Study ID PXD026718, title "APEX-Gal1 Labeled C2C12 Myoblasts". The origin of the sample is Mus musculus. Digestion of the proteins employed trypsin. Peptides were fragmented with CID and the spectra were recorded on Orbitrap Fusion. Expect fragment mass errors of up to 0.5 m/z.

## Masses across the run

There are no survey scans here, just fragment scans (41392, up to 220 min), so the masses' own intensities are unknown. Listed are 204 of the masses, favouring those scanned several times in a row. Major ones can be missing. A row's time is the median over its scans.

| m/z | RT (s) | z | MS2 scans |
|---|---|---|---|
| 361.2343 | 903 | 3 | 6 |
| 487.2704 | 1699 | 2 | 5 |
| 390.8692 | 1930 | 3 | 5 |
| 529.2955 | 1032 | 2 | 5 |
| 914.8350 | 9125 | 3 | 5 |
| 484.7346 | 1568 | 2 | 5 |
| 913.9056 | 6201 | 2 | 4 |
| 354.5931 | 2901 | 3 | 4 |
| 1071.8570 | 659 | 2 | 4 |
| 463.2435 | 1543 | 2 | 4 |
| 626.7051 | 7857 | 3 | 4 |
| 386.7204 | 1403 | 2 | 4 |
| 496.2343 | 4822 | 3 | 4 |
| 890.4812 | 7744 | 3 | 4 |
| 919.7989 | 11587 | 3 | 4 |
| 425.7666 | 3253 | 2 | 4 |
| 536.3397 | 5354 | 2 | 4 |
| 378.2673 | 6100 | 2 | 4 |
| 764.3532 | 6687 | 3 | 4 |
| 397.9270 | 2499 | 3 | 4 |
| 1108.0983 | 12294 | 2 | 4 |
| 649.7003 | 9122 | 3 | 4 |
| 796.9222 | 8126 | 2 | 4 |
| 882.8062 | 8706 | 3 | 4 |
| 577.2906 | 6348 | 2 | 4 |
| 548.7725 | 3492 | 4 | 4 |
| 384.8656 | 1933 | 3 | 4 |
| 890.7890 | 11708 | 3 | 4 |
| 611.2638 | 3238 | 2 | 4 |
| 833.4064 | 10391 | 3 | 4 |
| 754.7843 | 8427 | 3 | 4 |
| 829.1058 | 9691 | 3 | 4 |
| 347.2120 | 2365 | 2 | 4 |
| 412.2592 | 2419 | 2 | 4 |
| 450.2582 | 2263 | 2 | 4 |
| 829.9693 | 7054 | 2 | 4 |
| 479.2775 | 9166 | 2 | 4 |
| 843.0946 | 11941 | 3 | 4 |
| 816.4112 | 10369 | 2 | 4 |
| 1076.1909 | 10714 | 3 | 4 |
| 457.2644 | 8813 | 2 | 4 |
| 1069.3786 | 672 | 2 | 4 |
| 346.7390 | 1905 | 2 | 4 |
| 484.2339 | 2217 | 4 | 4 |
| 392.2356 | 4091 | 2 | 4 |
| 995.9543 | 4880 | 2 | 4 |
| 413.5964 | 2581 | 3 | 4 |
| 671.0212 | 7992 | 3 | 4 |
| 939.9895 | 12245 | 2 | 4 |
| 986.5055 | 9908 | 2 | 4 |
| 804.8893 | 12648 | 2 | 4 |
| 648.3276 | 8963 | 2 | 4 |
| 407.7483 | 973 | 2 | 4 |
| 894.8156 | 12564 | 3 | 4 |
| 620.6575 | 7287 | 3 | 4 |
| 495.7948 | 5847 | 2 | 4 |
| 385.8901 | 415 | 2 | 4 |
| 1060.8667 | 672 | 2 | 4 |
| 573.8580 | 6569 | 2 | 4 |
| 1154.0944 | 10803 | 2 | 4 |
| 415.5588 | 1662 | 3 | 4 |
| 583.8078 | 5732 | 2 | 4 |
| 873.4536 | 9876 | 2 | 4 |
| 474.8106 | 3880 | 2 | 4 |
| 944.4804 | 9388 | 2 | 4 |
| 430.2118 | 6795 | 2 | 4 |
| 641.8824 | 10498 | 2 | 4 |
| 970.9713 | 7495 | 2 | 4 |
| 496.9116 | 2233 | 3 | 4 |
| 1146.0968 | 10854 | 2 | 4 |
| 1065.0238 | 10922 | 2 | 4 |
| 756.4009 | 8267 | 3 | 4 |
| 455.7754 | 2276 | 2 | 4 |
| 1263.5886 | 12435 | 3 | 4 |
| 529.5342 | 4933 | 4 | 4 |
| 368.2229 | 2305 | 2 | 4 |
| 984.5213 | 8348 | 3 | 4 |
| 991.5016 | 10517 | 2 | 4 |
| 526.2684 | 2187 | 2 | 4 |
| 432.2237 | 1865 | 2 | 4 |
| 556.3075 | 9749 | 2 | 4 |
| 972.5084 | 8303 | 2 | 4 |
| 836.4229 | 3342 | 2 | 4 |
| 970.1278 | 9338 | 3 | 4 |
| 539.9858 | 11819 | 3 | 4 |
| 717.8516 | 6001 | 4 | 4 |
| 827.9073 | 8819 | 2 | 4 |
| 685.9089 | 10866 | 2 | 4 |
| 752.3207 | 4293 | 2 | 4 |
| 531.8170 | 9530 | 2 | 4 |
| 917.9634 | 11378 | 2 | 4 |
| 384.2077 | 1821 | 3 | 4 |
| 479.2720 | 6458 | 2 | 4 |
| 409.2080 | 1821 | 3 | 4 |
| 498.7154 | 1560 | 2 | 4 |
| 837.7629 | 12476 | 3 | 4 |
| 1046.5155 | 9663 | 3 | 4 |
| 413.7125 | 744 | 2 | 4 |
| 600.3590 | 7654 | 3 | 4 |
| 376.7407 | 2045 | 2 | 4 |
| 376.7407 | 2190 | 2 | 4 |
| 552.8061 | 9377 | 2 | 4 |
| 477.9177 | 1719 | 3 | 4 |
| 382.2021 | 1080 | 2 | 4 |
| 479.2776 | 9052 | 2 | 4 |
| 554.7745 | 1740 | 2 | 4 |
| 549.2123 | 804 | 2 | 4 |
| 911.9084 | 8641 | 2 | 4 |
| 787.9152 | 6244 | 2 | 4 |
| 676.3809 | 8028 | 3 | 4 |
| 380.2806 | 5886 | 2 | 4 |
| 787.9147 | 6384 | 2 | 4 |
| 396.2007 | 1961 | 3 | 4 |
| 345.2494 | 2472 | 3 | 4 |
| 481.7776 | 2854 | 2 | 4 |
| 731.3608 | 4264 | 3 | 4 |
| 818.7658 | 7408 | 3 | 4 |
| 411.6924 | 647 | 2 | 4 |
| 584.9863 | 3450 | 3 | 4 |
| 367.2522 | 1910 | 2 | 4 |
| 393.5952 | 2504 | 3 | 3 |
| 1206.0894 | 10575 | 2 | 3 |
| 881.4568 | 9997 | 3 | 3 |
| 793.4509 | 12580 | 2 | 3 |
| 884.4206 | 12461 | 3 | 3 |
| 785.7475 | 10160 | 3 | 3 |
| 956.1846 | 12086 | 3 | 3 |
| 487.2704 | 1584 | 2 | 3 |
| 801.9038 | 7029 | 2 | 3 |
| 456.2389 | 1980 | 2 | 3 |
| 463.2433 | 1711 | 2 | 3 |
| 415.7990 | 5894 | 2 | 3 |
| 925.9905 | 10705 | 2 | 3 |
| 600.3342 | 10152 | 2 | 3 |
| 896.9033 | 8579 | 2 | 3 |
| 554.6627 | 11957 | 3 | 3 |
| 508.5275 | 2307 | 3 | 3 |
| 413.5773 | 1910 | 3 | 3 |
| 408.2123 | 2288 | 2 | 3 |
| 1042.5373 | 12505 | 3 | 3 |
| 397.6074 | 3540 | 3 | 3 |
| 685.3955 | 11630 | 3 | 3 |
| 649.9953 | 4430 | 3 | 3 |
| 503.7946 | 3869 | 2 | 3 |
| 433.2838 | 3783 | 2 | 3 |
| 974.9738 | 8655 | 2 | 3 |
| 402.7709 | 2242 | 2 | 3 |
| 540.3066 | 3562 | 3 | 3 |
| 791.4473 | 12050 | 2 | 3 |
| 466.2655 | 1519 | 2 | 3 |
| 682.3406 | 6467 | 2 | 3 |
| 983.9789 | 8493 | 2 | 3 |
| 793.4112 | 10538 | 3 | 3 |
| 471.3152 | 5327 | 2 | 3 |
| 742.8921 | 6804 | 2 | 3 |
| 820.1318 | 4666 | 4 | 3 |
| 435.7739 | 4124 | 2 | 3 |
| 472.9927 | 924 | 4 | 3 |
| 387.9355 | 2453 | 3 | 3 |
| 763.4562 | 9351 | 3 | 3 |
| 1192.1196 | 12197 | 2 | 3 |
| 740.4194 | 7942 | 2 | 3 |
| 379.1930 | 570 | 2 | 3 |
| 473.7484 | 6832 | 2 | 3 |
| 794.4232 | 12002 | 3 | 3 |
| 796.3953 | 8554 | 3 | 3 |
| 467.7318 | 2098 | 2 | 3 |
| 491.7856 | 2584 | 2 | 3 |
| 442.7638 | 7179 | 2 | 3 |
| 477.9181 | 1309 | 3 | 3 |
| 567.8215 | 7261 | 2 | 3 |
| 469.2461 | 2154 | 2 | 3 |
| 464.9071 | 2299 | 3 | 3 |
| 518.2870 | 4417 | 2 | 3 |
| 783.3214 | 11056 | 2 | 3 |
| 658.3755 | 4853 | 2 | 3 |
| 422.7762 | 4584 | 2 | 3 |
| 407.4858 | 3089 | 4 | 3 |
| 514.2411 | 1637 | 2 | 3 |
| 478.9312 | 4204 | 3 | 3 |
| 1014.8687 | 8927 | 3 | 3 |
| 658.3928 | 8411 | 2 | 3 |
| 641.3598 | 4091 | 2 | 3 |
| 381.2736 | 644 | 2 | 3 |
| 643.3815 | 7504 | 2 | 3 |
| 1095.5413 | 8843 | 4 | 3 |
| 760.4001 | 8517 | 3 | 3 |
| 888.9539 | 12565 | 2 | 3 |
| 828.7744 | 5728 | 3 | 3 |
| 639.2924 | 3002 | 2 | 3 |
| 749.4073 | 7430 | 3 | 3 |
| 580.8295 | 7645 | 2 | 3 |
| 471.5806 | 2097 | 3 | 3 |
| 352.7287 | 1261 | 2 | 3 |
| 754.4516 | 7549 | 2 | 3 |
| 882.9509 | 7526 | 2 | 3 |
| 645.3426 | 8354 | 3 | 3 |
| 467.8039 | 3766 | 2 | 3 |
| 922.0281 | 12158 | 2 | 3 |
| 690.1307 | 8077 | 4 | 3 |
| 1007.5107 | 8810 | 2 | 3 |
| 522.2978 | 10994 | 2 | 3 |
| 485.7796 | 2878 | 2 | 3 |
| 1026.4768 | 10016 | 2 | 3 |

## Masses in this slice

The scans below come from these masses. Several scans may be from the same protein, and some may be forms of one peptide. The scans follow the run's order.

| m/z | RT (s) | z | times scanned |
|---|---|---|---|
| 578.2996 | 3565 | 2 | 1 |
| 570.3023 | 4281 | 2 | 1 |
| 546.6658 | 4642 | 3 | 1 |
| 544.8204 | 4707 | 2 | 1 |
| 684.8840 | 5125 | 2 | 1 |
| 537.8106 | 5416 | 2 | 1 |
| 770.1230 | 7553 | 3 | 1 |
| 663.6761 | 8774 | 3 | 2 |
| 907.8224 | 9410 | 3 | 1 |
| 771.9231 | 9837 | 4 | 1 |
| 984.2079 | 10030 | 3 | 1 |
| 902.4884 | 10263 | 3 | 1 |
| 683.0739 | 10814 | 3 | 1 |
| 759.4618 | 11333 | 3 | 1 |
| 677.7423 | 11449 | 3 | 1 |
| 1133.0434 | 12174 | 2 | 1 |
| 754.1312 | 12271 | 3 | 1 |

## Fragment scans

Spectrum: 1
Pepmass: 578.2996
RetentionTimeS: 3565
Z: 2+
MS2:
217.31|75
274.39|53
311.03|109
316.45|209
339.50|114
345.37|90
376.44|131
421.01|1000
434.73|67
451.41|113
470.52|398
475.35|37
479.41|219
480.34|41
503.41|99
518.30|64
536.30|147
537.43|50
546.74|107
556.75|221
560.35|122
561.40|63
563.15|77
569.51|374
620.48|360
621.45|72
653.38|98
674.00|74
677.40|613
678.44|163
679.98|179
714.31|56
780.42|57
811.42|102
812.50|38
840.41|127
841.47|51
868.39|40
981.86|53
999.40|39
What it could be:
1. SEVYGPM[+15.9949]K[+229.1629] (0.90)
2. SEVYGP[+15.9949]MK[+229.1629] (0.05)
The fragments leave the site open.
Fragment assignments, assuming the first:
b2: 217.31
b3: 316.45
y4++: 339.50
y1: 376.44
y5++: 421.01
a4: 451.41
y6++: 470.52
b4: 479.41
b4 isotope: 480.34
b5-H2O: 518.30
b5: 536.30
b5 isotope: 537.43
precursor-H2O++: 569.51
y3: 620.48
y3 isotope: 621.45
y4: 677.40
y4 isotope: 678.44
b7: 780.42
y5: 840.41
y5 isotope: 841.47

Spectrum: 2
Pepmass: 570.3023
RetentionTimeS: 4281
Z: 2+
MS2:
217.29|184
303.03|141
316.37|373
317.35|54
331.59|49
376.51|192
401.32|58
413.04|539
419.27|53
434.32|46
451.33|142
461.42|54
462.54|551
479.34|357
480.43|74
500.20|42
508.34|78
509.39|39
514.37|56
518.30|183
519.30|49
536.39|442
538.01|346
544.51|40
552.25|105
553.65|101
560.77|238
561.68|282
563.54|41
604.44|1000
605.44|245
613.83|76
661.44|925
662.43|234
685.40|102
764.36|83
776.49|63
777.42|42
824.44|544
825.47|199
Compared with scan 1, the neutral mass is about 15.99 Da lighter. Shared peaks include that scan's b2, b3, b4, b5 and y1. Moved by the same mass, divided by the ion's charge: that scan's b7 to 764.36, y3 to 604.44, y4 to 661.44, y4++ to 331.59, y5 to 824.44.
What it could be:
1. SEVYGPMK[+229.1629] (0.99)
Fragment assignments:
b2: 217.29
b3: 316.37
y4++: 331.59
y1: 376.51
y5++: 413.04
a4: 451.33
b4-H2O: 461.42
y6++: 462.54
b4: 479.34
b4 isotope: 480.43
a5: 508.34
b5-H2O: 518.30
b5-H2O isotope: 519.30
b5: 536.39
precursor-H2O++: 561.68
y3: 604.44
y3 isotope: 605.44
y4: 661.44
y4 isotope: 662.43
b7: 764.36
y5: 824.44
y5 isotope: 825.47

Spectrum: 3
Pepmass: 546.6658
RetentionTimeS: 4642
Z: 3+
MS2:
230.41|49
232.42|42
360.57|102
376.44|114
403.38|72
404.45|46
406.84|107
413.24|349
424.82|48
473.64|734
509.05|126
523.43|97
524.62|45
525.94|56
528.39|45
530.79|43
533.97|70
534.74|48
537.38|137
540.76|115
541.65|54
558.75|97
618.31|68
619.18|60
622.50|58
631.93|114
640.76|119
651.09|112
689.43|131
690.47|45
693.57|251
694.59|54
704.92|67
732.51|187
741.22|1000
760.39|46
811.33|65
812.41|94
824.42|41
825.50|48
What it could be:
1. [+229.1629]-ENK[+229.1629]DAVFK[+229.1629] (0.99)
Fragment assignments:
y1: 376.44
b4++: 473.64
b5++: 509.05
y2: 523.43
y2 isotope: 524.62
precursor-H2O+++: 540.76
b6++: 558.75
y3: 622.50
b7++: 631.93
y7++: 640.76
y4: 693.57
y4 isotope: 694.59

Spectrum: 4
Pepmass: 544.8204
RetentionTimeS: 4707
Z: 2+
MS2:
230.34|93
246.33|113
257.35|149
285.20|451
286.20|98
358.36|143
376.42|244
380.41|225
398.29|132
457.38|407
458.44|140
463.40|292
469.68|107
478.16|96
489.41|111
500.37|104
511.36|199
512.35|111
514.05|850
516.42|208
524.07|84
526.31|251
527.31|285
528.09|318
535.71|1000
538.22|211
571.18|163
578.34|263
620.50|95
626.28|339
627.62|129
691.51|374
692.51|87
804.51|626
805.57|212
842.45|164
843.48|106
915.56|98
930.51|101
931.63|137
What it could be:
1. HFLLDSK[+229.1629] (0.98)
Fragment assignments:
b2: 285.20
y1-H2O: 358.36
y1: 376.42
b3: 398.29
y2: 463.40
b4: 511.36
precursor-H2O++: 535.71
y3: 578.34
b5: 626.28
y4: 691.51
y4 isotope: 692.51
y5: 804.51
y5 isotope: 805.57

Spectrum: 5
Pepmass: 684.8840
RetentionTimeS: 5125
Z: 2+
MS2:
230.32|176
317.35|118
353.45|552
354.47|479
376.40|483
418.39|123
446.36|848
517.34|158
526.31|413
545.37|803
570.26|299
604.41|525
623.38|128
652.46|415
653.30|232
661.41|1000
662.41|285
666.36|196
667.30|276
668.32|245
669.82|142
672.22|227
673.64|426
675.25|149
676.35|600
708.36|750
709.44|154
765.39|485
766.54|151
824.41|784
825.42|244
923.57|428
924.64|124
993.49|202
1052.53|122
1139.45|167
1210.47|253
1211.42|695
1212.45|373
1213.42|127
Compared with scan 2, this peptide measures about 229.16 Da heavier. Shared peaks include scan 2's y1, y3, y4 and y5. Moved by the same mass: scan 2's b2 to 446.36, b3 to 545.37, b4 to 708.36, b5 to 765.39, b7 to 993.49.
What it could be:
1. [+229.1629]-SEVYGPMK[+229.1629] (0.99)
Fragment assignments:
b1: 317.35
y1: 376.40
a2: 418.39
b2: 446.36
a3: 517.34
b3: 545.37
y3: 604.41
y4: 661.41
y4 isotope: 662.41
precursor-H2O++: 676.35
b4: 708.36
b4 isotope: 709.44
b5: 765.39
b5 isotope: 766.54
y5: 824.41
y5 isotope: 825.42
y6: 923.57
y6 isotope: 924.64
b7: 993.49
y7: 1052.53

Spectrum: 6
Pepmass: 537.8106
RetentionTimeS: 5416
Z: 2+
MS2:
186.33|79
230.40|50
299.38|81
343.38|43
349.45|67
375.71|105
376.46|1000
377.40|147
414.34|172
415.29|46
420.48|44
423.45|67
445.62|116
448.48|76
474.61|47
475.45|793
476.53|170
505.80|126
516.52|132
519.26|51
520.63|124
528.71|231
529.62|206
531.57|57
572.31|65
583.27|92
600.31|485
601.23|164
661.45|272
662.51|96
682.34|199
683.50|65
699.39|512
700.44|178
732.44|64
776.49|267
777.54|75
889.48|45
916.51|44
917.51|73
What it could be:
1. ANIDWVK[+229.1629] (0.98)
Fragment assignments:
b2: 186.33
b3: 299.38
y1: 376.46
y1 isotope: 377.40
b4: 414.34
b4 isotope: 415.29
y5++: 445.62
y2: 475.45
y2 isotope: 476.53
precursor-H2O++: 528.71
a5: 572.31
b5-NH3: 583.27
b5: 600.31
b5 isotope: 601.23
y3: 661.45
y3 isotope: 662.51
b6-NH3: 682.34
b6-NH3 isotope: 683.50
b6: 699.39
b6 isotope: 700.44
y4: 776.49
y4 isotope: 777.54
y5: 889.48

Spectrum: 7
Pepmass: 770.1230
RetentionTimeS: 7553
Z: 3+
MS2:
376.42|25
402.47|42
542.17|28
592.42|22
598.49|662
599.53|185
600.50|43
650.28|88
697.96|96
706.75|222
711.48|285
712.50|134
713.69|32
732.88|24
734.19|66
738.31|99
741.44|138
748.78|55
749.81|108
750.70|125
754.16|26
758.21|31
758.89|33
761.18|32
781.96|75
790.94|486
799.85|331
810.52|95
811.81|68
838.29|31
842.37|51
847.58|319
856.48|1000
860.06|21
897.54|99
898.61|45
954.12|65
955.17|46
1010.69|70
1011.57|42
What it could be:
1. K[+229.1629]LQNQLQTDLSVIPVINR (0.90)
2. [+229.1629]-KLQNQLQTDLSVIPVINR (0.05)
The fragments leave the site open.
Fragment assignments, assuming the first:
b8++: 592.42
y5: 598.49
b9++: 650.28
b10++: 706.75
y6: 711.48
y6 isotope: 712.50
b11++: 749.81
b12-H2O++ or b12-NH3++: 790.94
b12++: 799.85
y7: 810.52
b13++: 856.48
y8: 897.54
y8 isotope: 898.61
b15++: 954.12

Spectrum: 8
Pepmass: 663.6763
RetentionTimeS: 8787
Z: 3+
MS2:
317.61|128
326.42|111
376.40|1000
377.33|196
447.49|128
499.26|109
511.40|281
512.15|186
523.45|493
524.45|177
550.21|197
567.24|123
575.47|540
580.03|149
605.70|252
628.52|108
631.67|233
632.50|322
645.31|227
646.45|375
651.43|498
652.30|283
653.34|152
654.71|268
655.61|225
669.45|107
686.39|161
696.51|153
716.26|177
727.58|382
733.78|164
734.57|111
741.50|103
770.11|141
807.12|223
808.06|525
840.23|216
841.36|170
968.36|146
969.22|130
What it could be:
1. FSSEFELQQLEQFK[+229.1629] (0.99)
Fragment assignments:
y3++: 326.42
y1: 376.40
y1 isotope: 377.33
y5++: 447.49
y6++: 511.40
y2: 523.45
y2 isotope: 524.45
y7++: 575.47
b10++: 605.70
y3: 651.43
y9++: 696.51
b6: 727.58
y10++: 770.11
b8: 968.36

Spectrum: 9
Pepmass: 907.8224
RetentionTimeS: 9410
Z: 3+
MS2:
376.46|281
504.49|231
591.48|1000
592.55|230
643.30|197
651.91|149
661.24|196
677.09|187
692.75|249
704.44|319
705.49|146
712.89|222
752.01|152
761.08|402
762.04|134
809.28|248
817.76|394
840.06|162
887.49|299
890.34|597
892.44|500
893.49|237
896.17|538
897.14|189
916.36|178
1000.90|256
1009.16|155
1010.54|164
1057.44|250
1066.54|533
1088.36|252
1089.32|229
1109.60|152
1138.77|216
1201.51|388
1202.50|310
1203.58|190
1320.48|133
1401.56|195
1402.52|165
What it could be:
1. WILQM[+15.9949]GFPVITVNTNTGEISQK[+229.1629] (0.85)
Fragment assignments:
y1: 376.46
y2: 504.49
y3: 591.48
y3 isotope: 592.55
b11++: 651.91
y4: 704.44
y4 isotope: 705.49
y12-H2O++: 752.01
y12++: 761.08
b14++ or y13-NH3++: 809.28
y13++: 817.76
y6: 890.34
b7: 892.44
b7 isotope: 893.49
b16++: 916.36
b19++: 1066.54
b9: 1088.36
b20++: 1109.60
b10: 1201.51
b10 isotope: 1202.50
y10: 1320.48
b12: 1401.56
b12 isotope: 1402.52

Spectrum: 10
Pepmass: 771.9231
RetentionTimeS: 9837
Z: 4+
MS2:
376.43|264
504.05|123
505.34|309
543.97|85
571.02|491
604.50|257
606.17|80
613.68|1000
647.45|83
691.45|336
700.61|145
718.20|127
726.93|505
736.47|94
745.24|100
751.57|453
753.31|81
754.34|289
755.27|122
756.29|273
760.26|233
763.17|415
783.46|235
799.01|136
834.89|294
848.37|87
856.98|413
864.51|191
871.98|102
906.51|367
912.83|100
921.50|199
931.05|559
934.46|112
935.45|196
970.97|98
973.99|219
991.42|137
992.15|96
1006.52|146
What it could be: no confident match

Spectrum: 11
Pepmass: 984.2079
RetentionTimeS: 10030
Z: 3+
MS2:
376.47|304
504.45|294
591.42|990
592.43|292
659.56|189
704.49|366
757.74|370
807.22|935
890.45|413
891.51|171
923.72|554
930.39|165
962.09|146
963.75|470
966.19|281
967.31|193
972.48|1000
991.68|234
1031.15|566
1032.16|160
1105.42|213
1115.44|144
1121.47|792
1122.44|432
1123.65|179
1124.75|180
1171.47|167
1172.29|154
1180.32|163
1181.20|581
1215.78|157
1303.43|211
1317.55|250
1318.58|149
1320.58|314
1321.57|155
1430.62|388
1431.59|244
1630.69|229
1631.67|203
Against scan 9, the neutral mass is about 229.16 Da heavier. The peaks in common include that scan's y1, y2, y3, y4, y6 and y10. Shifted by that mass, divided by the ion's charge: that scan's b7 to 1121.47, b9 to 1317.55, b10 to 1430.62, b12 to 1630.69, b16++ to 1031.15.
What it could be:
1. [+229.1629]-WILQM[+15.9949]GFPVITVNTNTGEISQK[+229.1629] (0.98)
Fragment assignments:
y1: 376.47
y2: 504.45
y3: 591.42
y3 isotope: 592.43
b9++: 659.56
y4: 704.49
b12-H2O++: 807.22
y6: 890.45
y6 isotope: 891.51
b14++: 923.72
y7: 991.68
b16++: 1031.15
y8: 1105.42
b7: 1121.47
b7 isotope: 1122.44
b19-H2O++: 1171.47
b19++: 1180.32
b9: 1317.55
b9 isotope: 1318.58
y10: 1320.58
y10 isotope: 1321.57
b10: 1430.62
b10 isotope: 1431.59
b12: 1630.69
b12 isotope: 1631.67

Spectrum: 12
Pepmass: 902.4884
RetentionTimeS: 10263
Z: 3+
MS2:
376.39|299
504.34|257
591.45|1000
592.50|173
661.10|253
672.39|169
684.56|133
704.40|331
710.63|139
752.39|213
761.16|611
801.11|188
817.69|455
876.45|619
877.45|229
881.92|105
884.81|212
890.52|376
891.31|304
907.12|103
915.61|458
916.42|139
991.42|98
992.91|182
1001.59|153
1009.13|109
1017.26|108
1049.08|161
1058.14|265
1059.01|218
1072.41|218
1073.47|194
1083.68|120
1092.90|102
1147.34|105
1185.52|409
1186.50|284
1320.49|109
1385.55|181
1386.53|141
Against scan 9, this peptide measures about 16.00 Da lighter. Recurring here: that scan's y1, y2, y3, y4, y6, y10, y12++ and y13++. Moved by the same mass, divided by the ion's charge: scan 9's b7 to 876.45, b9 to 1072.41, b10 to 1185.52, b19++ to 1058.14.
What it could be:
1. WILQMGFPVITVNTNTGEISQK[+229.1629] (0.99)
Fragment assignments:
y1: 376.39
y2: 504.34
y3: 591.45
y3 isotope: 592.50
y10++: 661.10
b5: 672.39
b12-H2O++: 684.56
y4: 704.40
y11++: 710.63
y12++: 761.16
b14++: 801.11
y13++: 817.69
b7: 876.45
b7 isotope: 877.45
y6: 890.52
y15++: 915.61
y7: 991.42
b18++: 1001.59
b19-H2O++: 1049.08
b19++: 1058.14
b9: 1072.41
y19++: 1147.34
b10: 1185.52
b10 isotope: 1186.50
y10: 1320.49

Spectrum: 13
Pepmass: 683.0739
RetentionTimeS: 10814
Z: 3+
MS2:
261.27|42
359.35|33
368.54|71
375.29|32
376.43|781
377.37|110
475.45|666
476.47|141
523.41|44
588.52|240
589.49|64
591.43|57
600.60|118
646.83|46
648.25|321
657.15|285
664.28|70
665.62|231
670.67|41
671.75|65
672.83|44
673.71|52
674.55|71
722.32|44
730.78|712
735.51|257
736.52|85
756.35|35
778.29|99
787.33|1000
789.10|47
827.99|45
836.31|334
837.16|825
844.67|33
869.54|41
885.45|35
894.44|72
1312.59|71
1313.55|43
What it could be:
1. M[+15.9949]IPITLALDNTLFLVK[+229.1629] (0.98)
Fragment assignments:
b2: 261.27
y1-NH3: 359.35
y4++: 368.54
y1: 376.43
y1 isotope: 377.37
y2: 475.45
y2 isotope: 476.47
y3: 588.52
y3 isotope: 589.49
b11-H2O++: 591.43
b11++: 600.60
y9++: 646.83
b12-H2O++: 648.25
b12++: 657.15
b13++: 730.78
y4: 735.51
y4 isotope: 736.52
b7: 756.35
b14-H2O++: 778.29
b14++: 787.33
y12++: 789.10
b15++: 836.31
b8: 869.54
y14++: 894.44
b12: 1312.59
b12 isotope: 1313.55

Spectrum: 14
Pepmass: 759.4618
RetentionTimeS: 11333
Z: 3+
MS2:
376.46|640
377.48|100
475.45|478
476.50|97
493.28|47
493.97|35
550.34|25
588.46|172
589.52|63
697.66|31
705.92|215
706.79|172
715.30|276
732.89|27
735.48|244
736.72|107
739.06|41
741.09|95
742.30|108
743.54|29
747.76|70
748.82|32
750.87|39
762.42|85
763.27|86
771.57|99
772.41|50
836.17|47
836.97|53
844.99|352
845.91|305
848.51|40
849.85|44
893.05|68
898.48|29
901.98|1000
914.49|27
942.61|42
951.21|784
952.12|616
Against scan 13, the neutral mass is about 229.16 Da heavier. Shared peaks include that scan's y1, y2, y3 and y4. Shifted by that mass, divided by the ion's charge: that scan's b11++ to 715.30, b12++ to 771.57, b13++ to 844.99, b14++ to 901.98.
What it could be:
1. [+229.1629]-M[+15.9949]IPITLALDNTLFLVK[+229.1629] (0.99)
Fragment assignments:
y1: 376.46
y1 isotope: 377.48
y2: 475.45
y2 isotope: 476.50
y3: 588.46
y3 isotope: 589.52
b11-H2O++: 705.92
b11++: 715.30
y4: 735.48
b12-H2O++: 762.42
b12++: 771.57
b13-H2O++: 836.17
b13++: 844.99
y5: 848.51
b14++: 901.98
b6: 914.49

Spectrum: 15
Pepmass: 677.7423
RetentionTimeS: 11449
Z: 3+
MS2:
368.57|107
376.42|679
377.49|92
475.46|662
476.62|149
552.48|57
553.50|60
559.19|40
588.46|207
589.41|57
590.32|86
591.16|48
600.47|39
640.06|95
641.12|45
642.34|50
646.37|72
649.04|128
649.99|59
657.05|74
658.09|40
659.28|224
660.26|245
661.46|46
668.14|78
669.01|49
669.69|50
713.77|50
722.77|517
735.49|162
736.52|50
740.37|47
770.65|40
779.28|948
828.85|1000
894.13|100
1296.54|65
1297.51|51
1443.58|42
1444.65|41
Compared with scan 13, this peptide measures about 15.99 Da lighter. Recurring here: that scan's y1, y2, y3, y4, y4++, y9++ and y14++. Moved by the same mass, divided by the ion's charge: that scan's b7 to 740.37, b12++ to 649.04, b13++ to 722.77, b14++ to 779.28.
What it could be:
1. MIPITLALDNTLFLVK[+229.1629] (0.99)
Fragment assignments:
y4++: 368.57
y1: 376.42
y1 isotope: 377.49
y2: 475.46
y2 isotope: 476.62
y3: 588.46
y3 isotope: 589.41
y8++: 590.32
b12-H2O++: 640.06
y9++: 646.37
b12++: 649.04
b13++: 722.77
y4: 735.49
y4 isotope: 736.52
b7: 740.37
b14++: 779.28
b15++: 828.85
y14++: 894.13

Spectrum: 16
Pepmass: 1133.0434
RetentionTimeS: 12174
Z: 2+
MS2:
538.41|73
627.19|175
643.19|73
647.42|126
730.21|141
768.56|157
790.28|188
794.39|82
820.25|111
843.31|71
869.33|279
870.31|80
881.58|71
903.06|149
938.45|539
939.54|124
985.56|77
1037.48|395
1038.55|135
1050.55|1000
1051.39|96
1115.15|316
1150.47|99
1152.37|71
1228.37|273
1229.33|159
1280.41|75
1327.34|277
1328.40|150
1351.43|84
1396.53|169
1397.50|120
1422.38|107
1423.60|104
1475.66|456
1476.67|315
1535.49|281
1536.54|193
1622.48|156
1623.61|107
What it could be:
1. [+229.1629]-EAEYM[+15.9949]PWQAALSSLNYF (0.80)
Fragment assignments:
y5: 643.19
y6: 730.21
y7: 843.31
b5: 869.33
b5 isotope: 870.31
a6: 938.45
y9: 985.56
b7: 1152.37
b8: 1280.41
b9: 1351.43
y12: 1396.53
y12 isotope: 1397.50
b10: 1422.38
b11: 1535.49
b11 isotope: 1536.54
b12: 1622.48
b12 isotope: 1623.61

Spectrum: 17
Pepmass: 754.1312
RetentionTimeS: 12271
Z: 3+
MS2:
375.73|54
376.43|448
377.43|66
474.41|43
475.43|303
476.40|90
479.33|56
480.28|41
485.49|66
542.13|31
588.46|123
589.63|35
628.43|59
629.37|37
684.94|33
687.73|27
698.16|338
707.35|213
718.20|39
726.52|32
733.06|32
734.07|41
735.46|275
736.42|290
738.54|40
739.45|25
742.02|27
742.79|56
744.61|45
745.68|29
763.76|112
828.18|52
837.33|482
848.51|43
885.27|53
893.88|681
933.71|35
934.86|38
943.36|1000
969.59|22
Against scan 15, this peptide measures about 229.17 Da heavier. Shared peaks include that scan's y1, y2, y3 and y4. Moved by the same mass, divided by the ion's charge: scan 15's b7 to 969.59, b12++ to 763.76, b13++ to 837.33, b15++ to 943.36.
What it could be:
1. [+229.1629]-MIPITLALDNTLFLVK[+229.1629] (0.99)
Fragment assignments:
y1: 376.43
y1 isotope: 377.43
b2: 474.41
y2: 475.43
y2 isotope: 476.40
b8++: 542.13
y3: 588.46
y3 isotope: 589.63
b11-H2O++: 698.16
b11++: 707.35
y4: 735.46
y11++: 738.54
b12++: 763.76
b13++: 837.33
y5: 848.51
b14++ or y14++: 893.88
b15++: 943.36
b7: 969.59

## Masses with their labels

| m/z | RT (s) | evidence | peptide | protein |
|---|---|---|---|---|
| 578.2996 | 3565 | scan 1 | SEVYGPM[+15.9949]K[+229.1629] (site uncertain) | Anpep |
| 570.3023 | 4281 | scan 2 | SEVYGPMK[+229.1629] | Anpep |
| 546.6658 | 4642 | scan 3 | [+229.1629]-ENK[+229.1629]DAVFK[+229.1629] | Anpep |
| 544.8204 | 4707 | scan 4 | HFLLDSK[+229.1629] | Anpep |
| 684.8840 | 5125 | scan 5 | [+229.1629]-SEVYGPMK[+229.1629] | Anpep |
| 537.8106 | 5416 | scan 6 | ANIDWVK[+229.1629] | Anpep |
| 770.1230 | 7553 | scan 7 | K[+229.1629]LQNQLQTDLSVIPVINR (site uncertain) | Anpep |
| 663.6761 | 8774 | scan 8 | FSSEFELQQLEQFK[+229.1629] | Anpep |
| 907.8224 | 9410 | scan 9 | WILQM[+15.9949]GFPVITVNTNTGEISQK[+229.1629] | Anpep |
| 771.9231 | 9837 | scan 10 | unlabelled | - |
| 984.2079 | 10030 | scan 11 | [+229.1629]-WILQM[+15.9949]GFPVITVNTNTGEISQK[+229.1629] | Anpep |
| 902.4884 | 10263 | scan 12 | WILQMGFPVITVNTNTGEISQK[+229.1629] | Anpep |
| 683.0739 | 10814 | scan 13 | M[+15.9949]IPITLALDNTLFLVK[+229.1629] | Anpep |
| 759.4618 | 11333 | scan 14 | [+229.1629]-M[+15.9949]IPITLALDNTLFLVK[+229.1629] | Anpep |
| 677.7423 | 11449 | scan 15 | MIPITLALDNTLFLVK[+229.1629] | Anpep |
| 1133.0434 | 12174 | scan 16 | [+229.1629]-EAEYM[+15.9949]PWQAALSSLNYF (uncertain) | Anpep, if the peptide is right |
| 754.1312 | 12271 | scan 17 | [+229.1629]-MIPITLALDNTLFLVK[+229.1629] | Anpep |

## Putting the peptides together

- Scans 1, 2, 3, 4, 5, 6, 7, 8, 9, 11, 12, 13, 14, 15 and 17: 8 peptides of Aminopeptidase N (Anpep, P97449). These scans cover residues 543-571, 640-657, 672-687, 711-718, 908-921 and 945-959 of its 966 residues. Scan 16 may belong here too.